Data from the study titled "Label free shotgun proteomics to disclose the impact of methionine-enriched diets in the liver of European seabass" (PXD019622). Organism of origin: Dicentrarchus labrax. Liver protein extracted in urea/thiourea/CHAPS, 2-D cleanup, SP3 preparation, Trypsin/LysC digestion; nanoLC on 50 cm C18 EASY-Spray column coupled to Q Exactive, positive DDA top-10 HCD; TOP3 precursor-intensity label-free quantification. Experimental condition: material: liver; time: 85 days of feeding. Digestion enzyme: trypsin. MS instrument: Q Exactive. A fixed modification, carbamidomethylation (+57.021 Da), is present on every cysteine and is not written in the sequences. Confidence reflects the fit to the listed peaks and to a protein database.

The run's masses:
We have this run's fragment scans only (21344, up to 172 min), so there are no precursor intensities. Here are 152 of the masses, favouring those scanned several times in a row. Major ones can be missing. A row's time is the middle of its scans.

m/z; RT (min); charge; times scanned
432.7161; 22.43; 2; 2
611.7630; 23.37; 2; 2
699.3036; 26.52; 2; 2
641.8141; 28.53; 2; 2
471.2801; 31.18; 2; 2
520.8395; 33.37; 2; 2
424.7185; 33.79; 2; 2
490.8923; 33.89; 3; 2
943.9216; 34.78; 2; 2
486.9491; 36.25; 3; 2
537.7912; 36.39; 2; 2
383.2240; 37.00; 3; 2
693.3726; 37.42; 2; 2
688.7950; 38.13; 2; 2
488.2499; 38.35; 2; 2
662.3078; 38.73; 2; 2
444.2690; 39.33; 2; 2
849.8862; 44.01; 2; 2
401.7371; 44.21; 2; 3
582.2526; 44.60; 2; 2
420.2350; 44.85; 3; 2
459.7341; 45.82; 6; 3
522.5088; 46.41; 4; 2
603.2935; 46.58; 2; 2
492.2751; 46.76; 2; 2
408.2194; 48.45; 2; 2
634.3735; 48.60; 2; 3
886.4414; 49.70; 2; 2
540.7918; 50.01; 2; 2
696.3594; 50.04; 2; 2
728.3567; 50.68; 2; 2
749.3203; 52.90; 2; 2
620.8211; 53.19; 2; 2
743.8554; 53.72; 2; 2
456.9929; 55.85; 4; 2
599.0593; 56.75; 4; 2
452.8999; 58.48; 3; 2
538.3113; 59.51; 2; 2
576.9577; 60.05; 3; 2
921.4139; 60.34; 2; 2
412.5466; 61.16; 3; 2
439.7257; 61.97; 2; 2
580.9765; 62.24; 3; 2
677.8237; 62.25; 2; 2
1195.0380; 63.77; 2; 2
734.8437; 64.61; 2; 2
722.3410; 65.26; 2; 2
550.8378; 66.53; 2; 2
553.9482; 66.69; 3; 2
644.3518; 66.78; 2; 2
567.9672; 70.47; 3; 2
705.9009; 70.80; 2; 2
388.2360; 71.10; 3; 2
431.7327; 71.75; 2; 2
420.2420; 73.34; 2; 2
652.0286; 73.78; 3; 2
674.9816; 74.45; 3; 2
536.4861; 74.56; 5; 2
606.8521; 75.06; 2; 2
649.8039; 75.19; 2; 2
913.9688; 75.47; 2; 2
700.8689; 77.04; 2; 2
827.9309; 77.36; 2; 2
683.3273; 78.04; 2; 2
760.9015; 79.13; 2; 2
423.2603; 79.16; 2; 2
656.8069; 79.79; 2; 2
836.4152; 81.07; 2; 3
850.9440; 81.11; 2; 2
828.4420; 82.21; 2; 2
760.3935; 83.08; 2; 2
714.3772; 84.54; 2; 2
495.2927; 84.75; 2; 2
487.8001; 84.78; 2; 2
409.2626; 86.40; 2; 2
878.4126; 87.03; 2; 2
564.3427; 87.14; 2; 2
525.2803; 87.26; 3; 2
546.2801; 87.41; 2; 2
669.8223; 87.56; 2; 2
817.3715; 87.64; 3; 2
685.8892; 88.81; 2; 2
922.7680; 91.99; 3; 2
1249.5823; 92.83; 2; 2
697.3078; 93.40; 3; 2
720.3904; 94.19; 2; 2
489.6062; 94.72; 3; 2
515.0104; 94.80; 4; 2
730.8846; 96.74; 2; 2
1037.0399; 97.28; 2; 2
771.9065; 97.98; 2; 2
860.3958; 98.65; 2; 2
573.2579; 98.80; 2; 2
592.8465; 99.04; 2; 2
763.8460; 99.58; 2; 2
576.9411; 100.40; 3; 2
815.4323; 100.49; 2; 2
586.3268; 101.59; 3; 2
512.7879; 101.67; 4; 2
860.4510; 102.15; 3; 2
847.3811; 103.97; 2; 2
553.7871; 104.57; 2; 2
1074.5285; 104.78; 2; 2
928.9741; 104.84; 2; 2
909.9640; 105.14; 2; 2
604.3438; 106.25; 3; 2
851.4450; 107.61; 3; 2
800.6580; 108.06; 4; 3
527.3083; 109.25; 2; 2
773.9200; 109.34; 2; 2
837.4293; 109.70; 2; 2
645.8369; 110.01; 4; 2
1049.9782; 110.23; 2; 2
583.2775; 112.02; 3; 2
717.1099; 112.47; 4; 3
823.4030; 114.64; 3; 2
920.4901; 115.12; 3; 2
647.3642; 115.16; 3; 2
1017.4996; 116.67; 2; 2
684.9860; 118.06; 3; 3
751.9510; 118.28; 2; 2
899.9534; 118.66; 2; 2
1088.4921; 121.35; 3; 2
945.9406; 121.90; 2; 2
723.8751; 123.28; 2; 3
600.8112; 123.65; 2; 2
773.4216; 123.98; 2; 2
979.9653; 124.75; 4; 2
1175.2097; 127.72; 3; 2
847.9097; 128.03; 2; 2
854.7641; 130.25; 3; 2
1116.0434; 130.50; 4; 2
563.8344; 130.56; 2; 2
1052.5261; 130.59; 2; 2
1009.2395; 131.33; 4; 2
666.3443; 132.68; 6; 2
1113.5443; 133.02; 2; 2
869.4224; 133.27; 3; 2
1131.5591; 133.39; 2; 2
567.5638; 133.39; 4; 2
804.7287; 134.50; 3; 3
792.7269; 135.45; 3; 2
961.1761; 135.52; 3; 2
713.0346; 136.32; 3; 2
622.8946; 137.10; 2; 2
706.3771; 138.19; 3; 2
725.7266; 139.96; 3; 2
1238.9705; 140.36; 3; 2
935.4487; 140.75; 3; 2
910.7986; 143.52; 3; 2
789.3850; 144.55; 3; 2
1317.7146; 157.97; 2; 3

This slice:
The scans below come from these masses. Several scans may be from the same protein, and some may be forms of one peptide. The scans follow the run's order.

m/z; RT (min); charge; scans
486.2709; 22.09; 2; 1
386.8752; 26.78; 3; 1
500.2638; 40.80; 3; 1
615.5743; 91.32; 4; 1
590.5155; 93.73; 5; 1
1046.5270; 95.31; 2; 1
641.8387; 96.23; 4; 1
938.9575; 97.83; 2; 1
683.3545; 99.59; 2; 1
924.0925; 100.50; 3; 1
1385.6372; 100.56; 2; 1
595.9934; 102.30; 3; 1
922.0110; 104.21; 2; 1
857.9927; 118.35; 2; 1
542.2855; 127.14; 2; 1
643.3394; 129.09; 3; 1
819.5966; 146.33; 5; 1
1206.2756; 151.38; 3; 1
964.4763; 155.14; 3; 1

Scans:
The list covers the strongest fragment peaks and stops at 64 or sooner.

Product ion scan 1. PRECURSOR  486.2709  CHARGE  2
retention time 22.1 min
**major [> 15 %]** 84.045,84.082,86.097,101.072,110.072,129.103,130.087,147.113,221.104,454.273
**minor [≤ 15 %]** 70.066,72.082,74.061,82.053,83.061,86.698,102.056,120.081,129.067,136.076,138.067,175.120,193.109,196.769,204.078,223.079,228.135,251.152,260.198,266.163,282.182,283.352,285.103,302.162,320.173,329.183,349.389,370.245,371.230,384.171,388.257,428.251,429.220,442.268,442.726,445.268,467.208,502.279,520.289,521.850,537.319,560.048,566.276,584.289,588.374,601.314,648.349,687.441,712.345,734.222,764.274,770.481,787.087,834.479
Peptide: HM(ox)VTVQIK
How sure: confident
Peak annotations: immonium H 110.072 | immonium L/I 86.097 | y1 147.113 | y1-H2O 129.103 | precursor-CH4SO++ 454.273 | immonium K-NH3 84.082 | y1-NH3 130.087 | b2-CH4SO 221.104 | immonium Q 101.072 | immonium Q-NH3 84.045 | y2 260.198 | b2 285.103 | immonium V 72.082 | b5 584.289 | y6 687.441 | b6-CH4SO 648.349 | y7-CH4SO 770.481 | b6 712.345 | b3-CH4SO 320.173 | b5-H2O 566.276 | y3 388.257 | b5-CH4SO 520.289 | b3 384.171 | internal-TVQ 329.183 | b4-H2O 467.208 | y5 588.374 | y3-H2O 370.245 | y3-NH3 371.230 | internal-VQ 228.135 | internal-VTVQ 428.251 | internal-TVQI 442.268 | y7 834.479 | immonium T 74.061

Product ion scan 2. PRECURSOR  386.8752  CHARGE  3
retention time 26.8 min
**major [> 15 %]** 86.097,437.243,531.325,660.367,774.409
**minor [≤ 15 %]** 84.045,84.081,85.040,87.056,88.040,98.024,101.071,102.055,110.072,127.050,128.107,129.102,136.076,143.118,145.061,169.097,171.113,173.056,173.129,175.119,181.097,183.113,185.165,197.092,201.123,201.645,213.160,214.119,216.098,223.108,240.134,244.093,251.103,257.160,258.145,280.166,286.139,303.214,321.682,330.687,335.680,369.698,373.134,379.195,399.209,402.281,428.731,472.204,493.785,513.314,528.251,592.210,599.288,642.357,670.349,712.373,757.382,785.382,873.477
Peptide: DGLVNEEVKR
How sure: confident
Peak annotations: immonium L/I 86.097 | y6 774.409 | y5 660.367 | y7++ 437.243 | y4 531.325 | y1 175.119 | a1 88.040 | a2 145.061 | internal-LV-CO 185.165 | internal-GL-CO 143.118 | y3 402.281 | b2 173.056 | internal-VN 214.119 | y6-NH3 757.382 | y6-NH3++ 379.195 | immonium E 102.055 | y2 303.214 | immonium N 87.056 | y5-H2O++ 321.682 | internal-NE 244.093 | immonium E-H2O 84.045 | b3 286.139 | internal-NE-CO 216.098 | a3 258.145 | y5-H2O 642.357 | y4-H2O 513.314 | y5++ 330.687 | internal-GL 171.113 | internal-LV 213.160 | y7 873.477 | immonium K-NH3 84.081 | internal-VNEE 472.204 | internal-NEE 373.134 | y8++ 493.785 | y7-NH3++ 428.731 | y3++ 201.645 | y4-H2O++ 257.160

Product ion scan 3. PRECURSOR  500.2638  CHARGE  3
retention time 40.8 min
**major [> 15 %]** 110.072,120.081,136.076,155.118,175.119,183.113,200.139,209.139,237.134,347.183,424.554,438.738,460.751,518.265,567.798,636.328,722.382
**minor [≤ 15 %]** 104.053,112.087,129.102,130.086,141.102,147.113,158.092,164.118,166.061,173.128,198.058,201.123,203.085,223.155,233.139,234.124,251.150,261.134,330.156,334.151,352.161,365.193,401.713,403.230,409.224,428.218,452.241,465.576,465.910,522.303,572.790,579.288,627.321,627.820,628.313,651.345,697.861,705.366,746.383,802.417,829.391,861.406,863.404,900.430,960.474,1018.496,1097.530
Peptide: NIHVDTPYRIDR
How sure: confident
Peak annotations: immonium H 110.072 | a2 200.139 | y7++ 460.751 | y1 175.119 | y9++ 567.798 | y10++ 636.328 | internal-HV-CO 209.139 | y10+++ 424.554 | y8++ 518.265 | internal-HV 237.134 | immonium Y 136.076 | b3-H2O 347.183 | internal-HVD 352.161 | b3 365.193 | y6-NH3 802.417 | y10-NH3++ 627.820 | internal-IH 251.150 | immonium R-NH3 112.087 | y10-H2O++ 627.321 | y6-NH3++ 401.713 | y3 403.230 | y8-NH3 1018.496 | y5-NH3 705.366 | y7-NH3++ 452.241 | y1-NH3 158.092 | internal-IH-CO 223.155 | b5 579.288

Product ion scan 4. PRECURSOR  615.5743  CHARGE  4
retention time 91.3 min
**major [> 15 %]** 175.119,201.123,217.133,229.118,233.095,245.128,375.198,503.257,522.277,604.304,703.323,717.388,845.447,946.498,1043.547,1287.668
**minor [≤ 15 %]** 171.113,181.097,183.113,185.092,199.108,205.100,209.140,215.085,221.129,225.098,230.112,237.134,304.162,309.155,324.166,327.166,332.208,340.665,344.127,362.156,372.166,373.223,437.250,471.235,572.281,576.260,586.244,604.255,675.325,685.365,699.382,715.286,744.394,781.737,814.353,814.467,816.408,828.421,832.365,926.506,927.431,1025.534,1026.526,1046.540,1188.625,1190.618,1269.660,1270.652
Peptide: VEMTFSHVLKPFPTQITQAER
How sure: confident
Peak annotations: a2 201.123 | y5 604.304 | b2 229.118 | y9 1043.547 | y6 717.388 | y11 1287.668 | y7 845.447 | y4 503.257 | internal-PF-CO 217.133 | y1 175.119 | y8 946.498 | y9++ 522.277 | internal-MT 233.095 | y3 375.198 | internal-PF 245.128 | internal-SH 225.098 | internal-SHV 324.166 | y10 1190.618 | internal-PTQ 327.166 | internal-HV 237.134 | b7 832.365 | y7-NH3 828.421 | internal-PTQ-H2O 309.155 | internal-PT-CO 171.113 | internal-PT 199.108 | b7-H2O 814.353 | internal-SHVL 437.250 | internal-TQ 230.112 | y19+++ 744.394 | y11-NH3 1270.652 | internal-KPF 373.223 | internal-MT-H2O 215.085 | y14++ 814.467 | internal-FSHV 471.235 | internal-MT-CO 205.100 | y9-H2O 1025.534 | internal-FSH 372.166 | y16++ 926.506 | internal-HV-CO 209.140 | y6-H2O 699.382 | b11 1269.660 | y2 304.162 | internal-PT-H2O 181.097

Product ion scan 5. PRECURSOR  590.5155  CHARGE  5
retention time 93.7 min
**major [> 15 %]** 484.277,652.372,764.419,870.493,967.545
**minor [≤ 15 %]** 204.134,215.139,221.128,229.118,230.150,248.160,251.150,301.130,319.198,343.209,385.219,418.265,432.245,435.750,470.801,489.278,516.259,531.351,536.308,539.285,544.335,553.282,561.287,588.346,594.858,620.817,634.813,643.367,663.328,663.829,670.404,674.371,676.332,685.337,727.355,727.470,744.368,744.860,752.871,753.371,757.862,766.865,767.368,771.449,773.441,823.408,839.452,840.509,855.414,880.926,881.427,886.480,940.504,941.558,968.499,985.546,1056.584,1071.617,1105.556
Peptide: IDRMPNQLHYTYLDTFGRPVLVATK
How sure: confident
Peak annotations: y12++ 652.372 | y10++ 544.335 | b11-H2O++ 676.332 | b11++ 685.337 | y2 248.160 | y9++ 470.801 | b8 968.499 | y11++ 594.858 | y3 319.198 | b9++ 553.282 | b12-H2O++ 757.862 | b10++ 634.813 | b12++ isotope 767.368 | b7 855.414 | y4 418.265 | b12++ 766.865 | b9 1105.556 | y2-H2O 230.150 | b14++ isotope 881.427 | a8 940.504 | y12-H2O++ 643.367 | internal-PNQLHY 753.371 | b2 229.118 | b14++ 880.926 | b6 727.355 | b3 385.219 | y7 727.470 | b4 516.259 | y5 531.351 | b13++ 823.408
Probable second peptide in the scan: TLPPVLELDGK (2+, m/z 591.34): y2 204.134 | b2 215.139 | y4 432.245 | y5 561.287 | y6 674.371 | y7 773.441 | y8 870.493 | y9 967.545

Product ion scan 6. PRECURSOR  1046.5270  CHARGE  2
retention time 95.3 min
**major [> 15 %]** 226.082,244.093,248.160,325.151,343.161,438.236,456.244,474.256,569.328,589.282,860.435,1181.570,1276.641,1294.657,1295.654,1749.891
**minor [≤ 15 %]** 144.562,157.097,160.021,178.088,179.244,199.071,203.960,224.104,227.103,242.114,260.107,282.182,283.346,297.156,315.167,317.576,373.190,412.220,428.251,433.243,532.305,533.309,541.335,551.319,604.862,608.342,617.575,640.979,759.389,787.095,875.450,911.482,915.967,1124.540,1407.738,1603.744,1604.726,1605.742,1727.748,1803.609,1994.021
Peptide: ENVPSGTLIGTYTAVDPETK
How sure: confident
Peak annotations: y4 474.256 | y11 1181.570 | b2 244.093 | y4-H2O 456.244 | internal-PSGTLI 569.328 | y12 isotope 1295.654 | y12 1294.657 | y2 248.160 | y5 589.282 | b3 343.161 | b2-H2O 226.082 | b3-H2O 325.151 | y8 860.435 | y12-H2O 1276.641 | y17 1749.891 | y17++ 875.450 | y13 1407.738 | y10 1124.540 | y7 759.389 | internal-PSG 242.114 | b9 911.482 | a3 315.167 | internal-PE 227.103 | internal-PSG-H2O 224.104

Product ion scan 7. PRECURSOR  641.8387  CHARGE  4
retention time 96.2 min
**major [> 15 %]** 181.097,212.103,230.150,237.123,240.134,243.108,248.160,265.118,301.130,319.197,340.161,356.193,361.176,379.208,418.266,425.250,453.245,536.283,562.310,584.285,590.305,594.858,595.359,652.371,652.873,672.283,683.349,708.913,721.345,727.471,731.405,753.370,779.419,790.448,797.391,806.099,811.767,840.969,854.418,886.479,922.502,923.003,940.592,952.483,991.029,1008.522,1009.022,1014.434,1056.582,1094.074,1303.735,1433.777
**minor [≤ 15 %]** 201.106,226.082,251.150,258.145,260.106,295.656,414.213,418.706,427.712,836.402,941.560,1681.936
Relative to scan 5, the neutral mass is about 384.22 Da lighter. Recurring here: scan 5's y2, y3, y4, y7, y11++ and y12++. Moved by the same mass, divided by the ion's charge: that scan's b8 to 584.285 (b5 here), b9 to 721.345 (b6 here), b9++ to 361.176 (b6++ here).
Peptide: MPNQLHYTYLDTFGRPVLVATK
How sure: confident
Peak annotations: y2 248.160 | internal-PNQ 340.161 | y3 319.197 | internal-PNQLH 590.305 | y11++ isotope 595.359 | y15++ 840.969 | y11++ 594.858 | y16++ isotope 923.003 | y17++ 991.029 | internal-PNQL 453.245 | y14++ 790.448 | y21+++ 811.767 | y16++ 922.502 | y12++ isotope 652.873 | y13++ 708.913 | y12++ 652.371 | y7 727.471 | y2-H2O 230.150 | b6 721.345 | y12 1303.735 | y4 418.266 | internal-PNQLHY 753.370 | b6++ 361.176 | internal-QLH 379.208 | y20+++ 779.419 | y9 940.592 | b5 584.285 | internal-NQL 356.193 | internal-LHY 414.213 | a2 201.106

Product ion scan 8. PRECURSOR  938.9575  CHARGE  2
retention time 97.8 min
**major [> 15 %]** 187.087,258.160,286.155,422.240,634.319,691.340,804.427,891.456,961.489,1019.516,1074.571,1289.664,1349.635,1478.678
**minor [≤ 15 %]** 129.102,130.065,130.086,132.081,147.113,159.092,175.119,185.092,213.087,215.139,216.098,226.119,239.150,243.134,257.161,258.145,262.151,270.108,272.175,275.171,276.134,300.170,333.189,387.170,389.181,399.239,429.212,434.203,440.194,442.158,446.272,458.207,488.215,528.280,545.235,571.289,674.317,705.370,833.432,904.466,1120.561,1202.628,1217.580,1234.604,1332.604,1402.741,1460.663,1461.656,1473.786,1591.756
Peptide: VWIEDNTGASIGPDFQK
How sure: confident
Peak annotations: b2 286.155 | y6 691.340 | a2 258.160 | y8 891.456 | y10 1019.516 | y5 634.319 | y14 1478.678 | y7 804.427 | y3 422.240 | y13 1349.635 | y15 1591.756 | internal-WI-CO 272.175 | immonium W 159.092 | y11 1120.561 | y12 1234.604 | b3 399.239 | y2 275.171 | y14-NH3 1461.656 | y2-NH3 258.145 | y1 147.113 | y2-H2O 257.161 | internal-IE-CO 215.139 | y1-H2O 129.102 | internal-GPD 270.108 | y1-NH3 130.086 | internal-FQ 276.134 | internal-NT 216.098 | internal-IE 243.134 | y14-H2O 1460.663 | internal-PD-CO 185.092 | b4 528.280 | y6-NH3 674.317 | internal-WI 300.170 | internal-WIE 429.212 | internal-PD 213.087 | y13-NH3 1332.604 | y12-NH3 1217.580 | internal-PDFQ 488.215

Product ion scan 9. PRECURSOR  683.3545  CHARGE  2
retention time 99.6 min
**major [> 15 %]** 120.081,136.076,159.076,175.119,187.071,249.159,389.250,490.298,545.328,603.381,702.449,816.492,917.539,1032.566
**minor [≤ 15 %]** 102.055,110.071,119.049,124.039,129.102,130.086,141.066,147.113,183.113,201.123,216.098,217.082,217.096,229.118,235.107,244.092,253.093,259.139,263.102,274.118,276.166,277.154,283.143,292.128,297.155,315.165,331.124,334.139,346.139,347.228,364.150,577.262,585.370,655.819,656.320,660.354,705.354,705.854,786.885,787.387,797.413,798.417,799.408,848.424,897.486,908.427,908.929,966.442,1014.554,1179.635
Peptide: GEFDTNVLTLTR
How sure: confident
Peak annotations: immonium F 120.081 | y5 603.381 | y4 490.298 | y7 816.492 | y8 917.539 | y6 702.449 | b2 187.071 | y9 1032.566 | a2 159.076 | y1 175.119 | y3 389.250 | internal-FD 263.102 | y2 276.166 | y10 1179.635 | immonium E 102.055 | internal-FD-CO 235.107 | internal-DT 217.082 | internal-TN 216.098 | y2-NH3 259.139 | internal-FDT 364.150 | y9-H2O 1014.554 | b3 334.139 | internal-DTN 331.124 | internal-FDT-H2O 346.139 | y5-H2O 585.370 | internal-TNV-H2O 297.155 | internal-TNV 315.165

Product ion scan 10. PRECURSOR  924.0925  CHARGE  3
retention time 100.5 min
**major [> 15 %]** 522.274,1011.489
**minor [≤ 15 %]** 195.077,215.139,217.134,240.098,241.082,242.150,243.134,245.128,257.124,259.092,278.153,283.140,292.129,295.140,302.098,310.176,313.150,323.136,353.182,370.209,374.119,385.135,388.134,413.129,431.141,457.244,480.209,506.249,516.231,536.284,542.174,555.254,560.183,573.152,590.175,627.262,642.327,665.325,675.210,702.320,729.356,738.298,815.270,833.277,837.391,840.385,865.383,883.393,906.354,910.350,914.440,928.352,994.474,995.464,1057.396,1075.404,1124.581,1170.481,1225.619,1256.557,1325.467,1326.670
Peptide: GDEEEDGTLELQQTTIPGQSGQFYK
How sure: confident
Peak annotations: y9 1011.489 | y8 914.440 | y9++ 506.249 | y6 729.356 | internal-EE 259.092 | internal-PGQSGQ 555.254 | internal-PGQ 283.140 | y10 1124.581 | internal-EE-H2O 241.082 | internal-QQ 257.124 | b4 431.141 | b3 302.098 | b9-H2O 928.352 | y5 642.327 | b5 560.183 | y3 457.244 | internal-LQ 242.150 | internal-LE 243.134 | b10-H2O 1057.396 | b8-H2O 815.270 | b10 1075.404 | y12 1326.670 | y11 1225.619 | b11-H2O 1170.481 | b6 675.210 | b8 833.277 | internal-DEE 374.119 | b4-H2O 413.129 | internal-EEE 388.134 | y2 310.176 | internal-TL 215.139 | internal-LQQ 370.209 | y7-NH3 840.385 | y5-NH3++ 313.150 | b5-H2O 542.174

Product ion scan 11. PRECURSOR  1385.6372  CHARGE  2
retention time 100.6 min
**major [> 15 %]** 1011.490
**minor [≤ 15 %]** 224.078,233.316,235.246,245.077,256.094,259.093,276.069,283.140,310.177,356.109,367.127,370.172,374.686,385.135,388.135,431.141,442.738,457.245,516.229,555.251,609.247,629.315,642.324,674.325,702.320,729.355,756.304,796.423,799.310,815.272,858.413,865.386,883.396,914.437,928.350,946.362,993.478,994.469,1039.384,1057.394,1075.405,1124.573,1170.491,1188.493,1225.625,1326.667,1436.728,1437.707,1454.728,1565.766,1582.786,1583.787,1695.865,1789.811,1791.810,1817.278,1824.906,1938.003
Same neutral mass as scan 10, in a different charge state and at about the same time. Recurring here: that scan's y3, y5, y6, y8, y9, y10, y11 and y12.
Peptide: GDEEEDGTLELQQTTIPGQSGQFYK
How sure: confident
Peak annotations: y9 1011.490 | y10 1124.573 | y6 729.355 | y9-NH3 994.469 | y11 1225.625 | y5 642.324 | y12 1326.667 | b10-H2O 1057.394 | y9-H2O 993.478 | y13-NH3 1437.707 | y14-NH3 1565.766 | y3 457.245 | b8-H2O 815.272 | y13 1454.728 | internal-PGQSGQ 555.251 | b9-H2O 928.350 | y2 310.177 | y14 isotope 1583.787 | internal-PGQ 283.140 | y15 1695.865 | y8 914.437 | b10 1075.405 | internal-EE 259.093 | y14 1582.786 | b9 946.362 | b11 1188.493 | y17 1938.003 | b4 431.141 | internal-PGQS 370.172 | y16 1824.906 | internal-DE 245.077 | y13-H2O 1436.728 | internal-EEE 388.135

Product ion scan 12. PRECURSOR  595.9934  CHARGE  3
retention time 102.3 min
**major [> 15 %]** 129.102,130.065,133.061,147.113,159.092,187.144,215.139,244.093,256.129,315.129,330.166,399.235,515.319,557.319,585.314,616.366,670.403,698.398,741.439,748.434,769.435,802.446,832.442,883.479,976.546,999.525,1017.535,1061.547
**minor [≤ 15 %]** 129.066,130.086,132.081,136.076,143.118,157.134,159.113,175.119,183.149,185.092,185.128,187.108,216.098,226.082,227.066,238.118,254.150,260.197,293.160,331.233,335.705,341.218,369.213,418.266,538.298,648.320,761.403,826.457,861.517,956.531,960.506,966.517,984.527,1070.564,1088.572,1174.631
Peptide: RLEWIAGGTWTPSALK
How sure: confident
Peak annotations: b4 585.314 | y5 515.319 | b5 698.398 | y6 616.366 | immonium W 159.092 | b3 399.235 | a5 670.403 | b6 769.435 | y1 147.113 | b8 883.479 | y7 802.446 | y1-H2O 129.102 | internal-PSA 256.129 | a4 557.319 | a6 741.439 | y10-H2O 999.525 | y10 1017.535 | b7 826.457 | internal-PSAL 369.213 | y9 960.506 | b9 984.527 | internal-PSA-H2O 238.118 | y1-NH3 130.086 | a9 956.531 | y11-H2O 1070.564 | y4 418.266 | y3 331.233 | internal-IA-CO 157.134 | internal-AG 129.066 | y11 1088.572 | internal-PS 185.092 | b9-H2O 966.517 | y2 260.197 | internal-GGT 216.098 | b4++ 293.160 | internal-IA 185.128
Probable second peptide in the scan: TLDLPIYVTR (2+, m/z 595.85): y1 175.119 | b2 215.139 | b3 330.166 | y4 538.298 | y6 748.434 | y7 861.517 | y8 976.546

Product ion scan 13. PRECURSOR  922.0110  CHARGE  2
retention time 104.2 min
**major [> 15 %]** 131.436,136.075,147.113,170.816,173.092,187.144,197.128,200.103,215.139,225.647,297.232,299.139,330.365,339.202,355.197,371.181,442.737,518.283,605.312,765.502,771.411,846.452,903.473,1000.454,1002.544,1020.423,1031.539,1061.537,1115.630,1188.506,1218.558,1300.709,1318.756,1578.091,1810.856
Peptide: LTASAVGQIVGLQSEEIK
How sure: confident
Peak annotations: y9 1002.544 | y8 903.473 | y12 1300.709 | y5 605.312 | b2 215.139 | y10 1115.630 | y1 147.113 | b2-H2O 197.128 | b4-H2O 355.197 | a2 187.144 | internal-TA 173.092 | y7 846.452 | y4 518.283

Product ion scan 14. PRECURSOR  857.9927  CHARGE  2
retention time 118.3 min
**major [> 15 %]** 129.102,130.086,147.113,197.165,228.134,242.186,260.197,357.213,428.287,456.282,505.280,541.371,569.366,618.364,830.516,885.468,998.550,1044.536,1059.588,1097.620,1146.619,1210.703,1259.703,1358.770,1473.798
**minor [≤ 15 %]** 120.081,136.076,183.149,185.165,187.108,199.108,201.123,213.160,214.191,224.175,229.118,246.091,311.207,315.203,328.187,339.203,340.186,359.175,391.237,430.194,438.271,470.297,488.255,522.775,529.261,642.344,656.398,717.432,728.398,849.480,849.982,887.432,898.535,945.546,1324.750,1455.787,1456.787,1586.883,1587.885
Peptide: KLDVLSNDLVINMIK
How sure: confident
Peak annotations: y1-H2O 129.102 | y10 1146.619 | b10 1097.620 | y11 1259.703 | y4 505.280 | y5 618.364 | y1 147.113 | b9 998.550 | b3 357.213 | y13 1473.798 | y2 260.197 | b5 569.366 | a4 428.287 | b8 885.468 | b4 456.282 | b11 1210.703 | b2 242.186 | a5 541.371 | y7 830.516 | y1-NH3 130.086 | y9 1059.588 | internal-IN 228.134 | y12 1358.770 | y3 391.237 | internal-LDV 328.187 | internal-INM 359.175 | b3-H2O 339.203 | b12 1324.750 | internal-LS 201.123 | precursor-NH3++ isotope 849.982 | y6 717.432 | y14 isotope 1587.885 | y8 945.546 | internal-NM 246.091 | b13 isotope 1456.787 | b13 1455.787 | b2-H2O 224.175 | y14 1586.883 | internal-VL-CO 185.165 | precursor-NH3++ 849.480 | internal-LD 229.118 | internal-LSND 430.194 | a2 214.191 | y4-NH3 488.255 | b6 656.398 | b3-NH3 340.186 | b13++ 728.398 | internal-VL 213.160 | b4-H2O 438.271

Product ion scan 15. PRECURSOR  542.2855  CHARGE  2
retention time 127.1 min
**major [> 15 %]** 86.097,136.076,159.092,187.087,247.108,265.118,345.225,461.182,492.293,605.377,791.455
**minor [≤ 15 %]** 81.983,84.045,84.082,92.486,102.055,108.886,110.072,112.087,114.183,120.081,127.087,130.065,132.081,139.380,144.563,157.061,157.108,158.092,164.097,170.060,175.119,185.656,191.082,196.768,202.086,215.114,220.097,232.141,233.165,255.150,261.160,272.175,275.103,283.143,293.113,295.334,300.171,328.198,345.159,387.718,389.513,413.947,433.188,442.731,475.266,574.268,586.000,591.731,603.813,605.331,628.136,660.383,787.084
Peptide: EYWLFLGR
How sure: confident
Peak annotations: immonium W 159.092 | y4 492.293 | y5 605.377 | a2 265.118 | immonium L/I 86.097 | y6 791.455 | y3 345.225 | immonium Y 136.076 | b3-H2O 461.182 | y2 232.141 | y1 175.119 | immonium F 120.081 | internal-WL-CO 272.175 | b2 293.113 | internal-LF-CO 233.165 | y2-NH3 215.114 | internal-WL 300.171 | internal-LF 261.160 | b2-H2O 275.103 | y3-NH3 328.198 | y6-NH3++ 387.718 | immonium E-H2O 84.045 | y1-NH3 158.092 | immonium R-NH3 112.087 | a1 102.055 | y4-NH3 475.266 | y1-H2O 157.108 | b4-H2O 574.268

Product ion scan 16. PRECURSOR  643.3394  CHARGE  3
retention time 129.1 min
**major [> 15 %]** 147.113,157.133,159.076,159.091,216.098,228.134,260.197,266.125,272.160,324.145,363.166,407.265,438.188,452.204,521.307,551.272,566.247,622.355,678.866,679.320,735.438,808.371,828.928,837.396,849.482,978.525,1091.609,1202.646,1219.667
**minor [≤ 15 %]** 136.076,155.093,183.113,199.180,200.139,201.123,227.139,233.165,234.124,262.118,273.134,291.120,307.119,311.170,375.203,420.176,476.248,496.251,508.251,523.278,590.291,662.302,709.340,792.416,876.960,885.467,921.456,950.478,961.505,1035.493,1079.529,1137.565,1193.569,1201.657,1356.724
Peptide: SALNWHQLENLTNFIK
How sure: confident
Peak annotations: b2 159.076 | y5 622.355 | y7 849.482 | y9 1091.609 | y1 147.113 | y10 1219.667 | immonium W 159.091 | internal-LN 228.134 | y2 260.197 | y8 978.525 | y11++ 678.866 | internal-HQ 266.125 | internal-WH 324.145 | internal-TNF 363.166 | y10-NH3 1202.646 | y6 735.438 | y4 521.307 | internal-NWH 438.188 | y3 407.265 | internal-TN 216.098 | b3 272.160 | b7 837.396 | internal-NWHQ 566.247 | internal-WHQ 452.204 | y13++ 828.928 | internal-LNWH 551.272 | y11 1356.724 | y14++ 885.467 | b9 1079.529 | internal-LN-CO 200.139 | internal-LTNF 476.248 | b10 1193.569 | internal-HQLE 508.251 | b8 950.478 | internal-NF 262.118 | y10-H2O 1201.657 | y14-NH3++ 876.960 | y8-NH3 961.505 | b6 709.340 | internal-NF-CO 234.124 | internal-NFI 375.203

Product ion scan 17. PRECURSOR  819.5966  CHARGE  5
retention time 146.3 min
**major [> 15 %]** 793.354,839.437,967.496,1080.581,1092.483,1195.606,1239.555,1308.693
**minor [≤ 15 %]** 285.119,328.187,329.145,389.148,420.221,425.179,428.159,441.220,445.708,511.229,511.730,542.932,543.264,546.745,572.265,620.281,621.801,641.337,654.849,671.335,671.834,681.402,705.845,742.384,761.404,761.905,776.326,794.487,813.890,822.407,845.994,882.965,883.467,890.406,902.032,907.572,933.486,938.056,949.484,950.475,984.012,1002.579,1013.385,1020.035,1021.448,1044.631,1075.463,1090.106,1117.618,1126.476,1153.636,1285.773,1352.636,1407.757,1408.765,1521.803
Peptide: LLYECNPMAFIMEQAGGMATTGSVNVLDIQPTSIHER
How sure: confident
Peak annotations: y7 839.437 | y8 967.496 | y10 1195.606 | y11 1308.693 | b9 1092.483 | b6 793.354 | y9 1080.581 | b10 1239.555 | y3 441.220 | internal-MEQ 389.148 | b11 1352.636 | y7++ 420.221 | y8-NH3 950.475 | y13 1521.803 | y5 641.337 | y11++ 654.849 | y6 742.384 | internal-VLD 328.187 | b9-NH3 1075.463 | y8-H2O 949.484 | y17++ 933.486 | b8 1021.448 | b6-NH3 776.326 | b7 890.406 | internal-EQA 329.145 | y13++ isotope 761.905 | y7-NH3 822.407 | y12 isotope 1408.765 | y12 1407.757 | y16++ 882.965 | y18++ 984.012 | y13++ 761.404

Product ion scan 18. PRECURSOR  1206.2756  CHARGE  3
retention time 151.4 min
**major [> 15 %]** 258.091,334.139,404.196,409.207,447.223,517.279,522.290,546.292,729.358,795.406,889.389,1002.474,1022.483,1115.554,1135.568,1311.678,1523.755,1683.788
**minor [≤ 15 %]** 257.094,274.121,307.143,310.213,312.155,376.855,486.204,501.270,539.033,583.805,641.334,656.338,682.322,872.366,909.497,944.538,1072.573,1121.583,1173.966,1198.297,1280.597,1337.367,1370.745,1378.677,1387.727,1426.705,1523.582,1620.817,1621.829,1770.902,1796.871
Peptide: FADLVAEEFIDKIETVLCPDPVIICPDLPCK
How sure: confident
Peak annotations: y3 404.196 | y13 1523.755 | y11 1311.678 | y6 729.358 | y8 1002.474 | y7 889.389 | y9 1115.554 | b3 334.139 | internal-PDPV 409.207 | y4 517.279 | internal-CP 258.091 | b9 1022.483 | y14 1683.788 | b4 447.223 | b5 546.292 | b10 1135.568 | internal-PDPVI 522.290 | b14 isotope 1621.829 | y11++ 656.338 | b14 1620.817 | internal-LC 274.121 | y15 1796.871 | internal-DPV 312.155 | b12 1378.677 | y7-NH3 872.366 | y12 1426.705 | internal-LCPD 486.204 | y2 307.143 | internal-PVI 310.213

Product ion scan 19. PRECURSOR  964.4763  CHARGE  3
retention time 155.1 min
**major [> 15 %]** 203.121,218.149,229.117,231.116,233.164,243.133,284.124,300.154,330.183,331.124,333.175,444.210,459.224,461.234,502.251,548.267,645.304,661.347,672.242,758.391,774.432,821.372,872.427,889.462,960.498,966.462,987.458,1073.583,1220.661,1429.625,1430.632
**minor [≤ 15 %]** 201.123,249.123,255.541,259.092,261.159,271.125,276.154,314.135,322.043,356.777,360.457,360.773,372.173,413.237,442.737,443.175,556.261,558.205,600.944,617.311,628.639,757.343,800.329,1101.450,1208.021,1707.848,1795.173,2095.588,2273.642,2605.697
Peptide: MVVEWLNDPSEELEFIADILSQDAK
How sure: confident
Peak annotations: y9 960.498 | y5 548.267 | y8 889.462 | y6 661.347 | y10 1073.583 | b2 231.116 | a2 203.121 | y7 774.432 | y3 333.175 | y2 218.149 | b8 987.458 | b4 459.224 | b12 isotope 1430.632 | b12 1429.625 | internal-FI-CO 233.164 | y4-NH3 444.210 | internal-EL 243.133 | internal-IAD 300.154 | b6 758.391 | internal-SQD 331.124 | b5 645.304 | b7 872.427 | internal-VE 229.117 | b3 330.183 | y4 461.234 | y2-NH3 201.123 | internal-EE 259.092 | internal-IADI 413.237 | internal-PSEEL 556.261 | internal-PSE 314.135 | internal-FI 261.159 | a5 617.311 | internal-EEL 372.173 | internal-PSEE 443.175

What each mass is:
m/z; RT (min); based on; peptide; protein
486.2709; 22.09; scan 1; HM(ox)VTVQIK; dsc2l
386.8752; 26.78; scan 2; DGLVNEEVKR; rpn1
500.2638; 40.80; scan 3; NIHVDTPYRIDR; rpn1
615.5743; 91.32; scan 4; VEMTFSHVLKPFPTQITQAER; rpn1
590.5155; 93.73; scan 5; IDRMPNQLHYTYLDTFGRPVLVATK; rpn1
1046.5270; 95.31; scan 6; ENVPSGTLIGTYTAVDPETK; dsc2l
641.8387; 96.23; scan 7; MPNQLHYTYLDTFGRPVLVATK; rpn1
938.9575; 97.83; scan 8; VWIEDNTGASIGPDFQK; Calponin (A0A8C4F1G1)
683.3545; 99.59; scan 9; GEFDTNVLTLTR; fbp1b
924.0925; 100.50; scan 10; GDEEEDGTLELQQTTIPGQSGQFYK; rpn1
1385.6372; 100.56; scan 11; GDEEEDGTLELQQTTIPGQSGQFYK; rpn1
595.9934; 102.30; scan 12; RLEWIAGGTWTPSALK; Collagen alpha-2(VI) chain (A0A8C4IHD7)
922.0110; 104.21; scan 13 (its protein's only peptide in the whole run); LTASAVGQIVGLQSEEIK; ccdc93 (rests on one peptide)
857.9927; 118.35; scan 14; KLDVLSNDLVINMIK; fbp1b
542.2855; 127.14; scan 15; EYWLFLGR; fnta
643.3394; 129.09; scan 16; SALNWHQLENLTNFIK; Calponin (A0A8C4F1G1)
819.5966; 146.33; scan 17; LLYECNPMAFIMEQAGGMATTGSVNVLDIQPTSIHER; fbp1b
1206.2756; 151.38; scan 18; FADLVAEEFIDKIETVLCPDPVIICPDLPCK; Collagen alpha-2(VI) chain (A0A8C4IHD7)
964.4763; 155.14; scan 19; MVVEWLNDPSEELEFIADILSQDAK; fnta

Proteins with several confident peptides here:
- Scans 1 and 6: 2 peptides of Desmocollin 1 (dsc2l, A0A8P4KHM2). These scans cover residues 303-310 and 463-482 of its 896 residues.
- Scans 2, 3, 4, 5, 7, 10 and 11: 6 peptides of Dolichyl-diphosphooligosaccharide--protein glycosyltransferase subunit 1 (rpn1, A0A8C4HS16). These scans cover residues 29-38, 87-111, 128-148 and 377-410 of its 604 residues.
- Scans 8 and 16: 2 peptides of Calponin (A0A8C4F1G1). These scans cover residues 43-59 and 85-100 of its 326 residues.
- Scans 9, 14 and 17: 3 peptides of Fructose-1,6-bisphosphatase 1 (fbp1b, A0A8C4GRA8). These scans cover residues 5-16, 73-87 and 278-314 of its 337 residues.
- Scans 12 and 18: 2 peptides of Collagen alpha-2(VI) chain (A0A8C4IHD7). These scans cover residues 701-716 and 798-828 of its 1029 residues.
- Scans 15 and 19: 2 peptides of Protein farnesyltransferase/geranylgeranyltransferase type-1 subunit alpha (fnta, A0A8C4GJV0). These scans cover residues 150-174 and 337-344 of its 373 residues.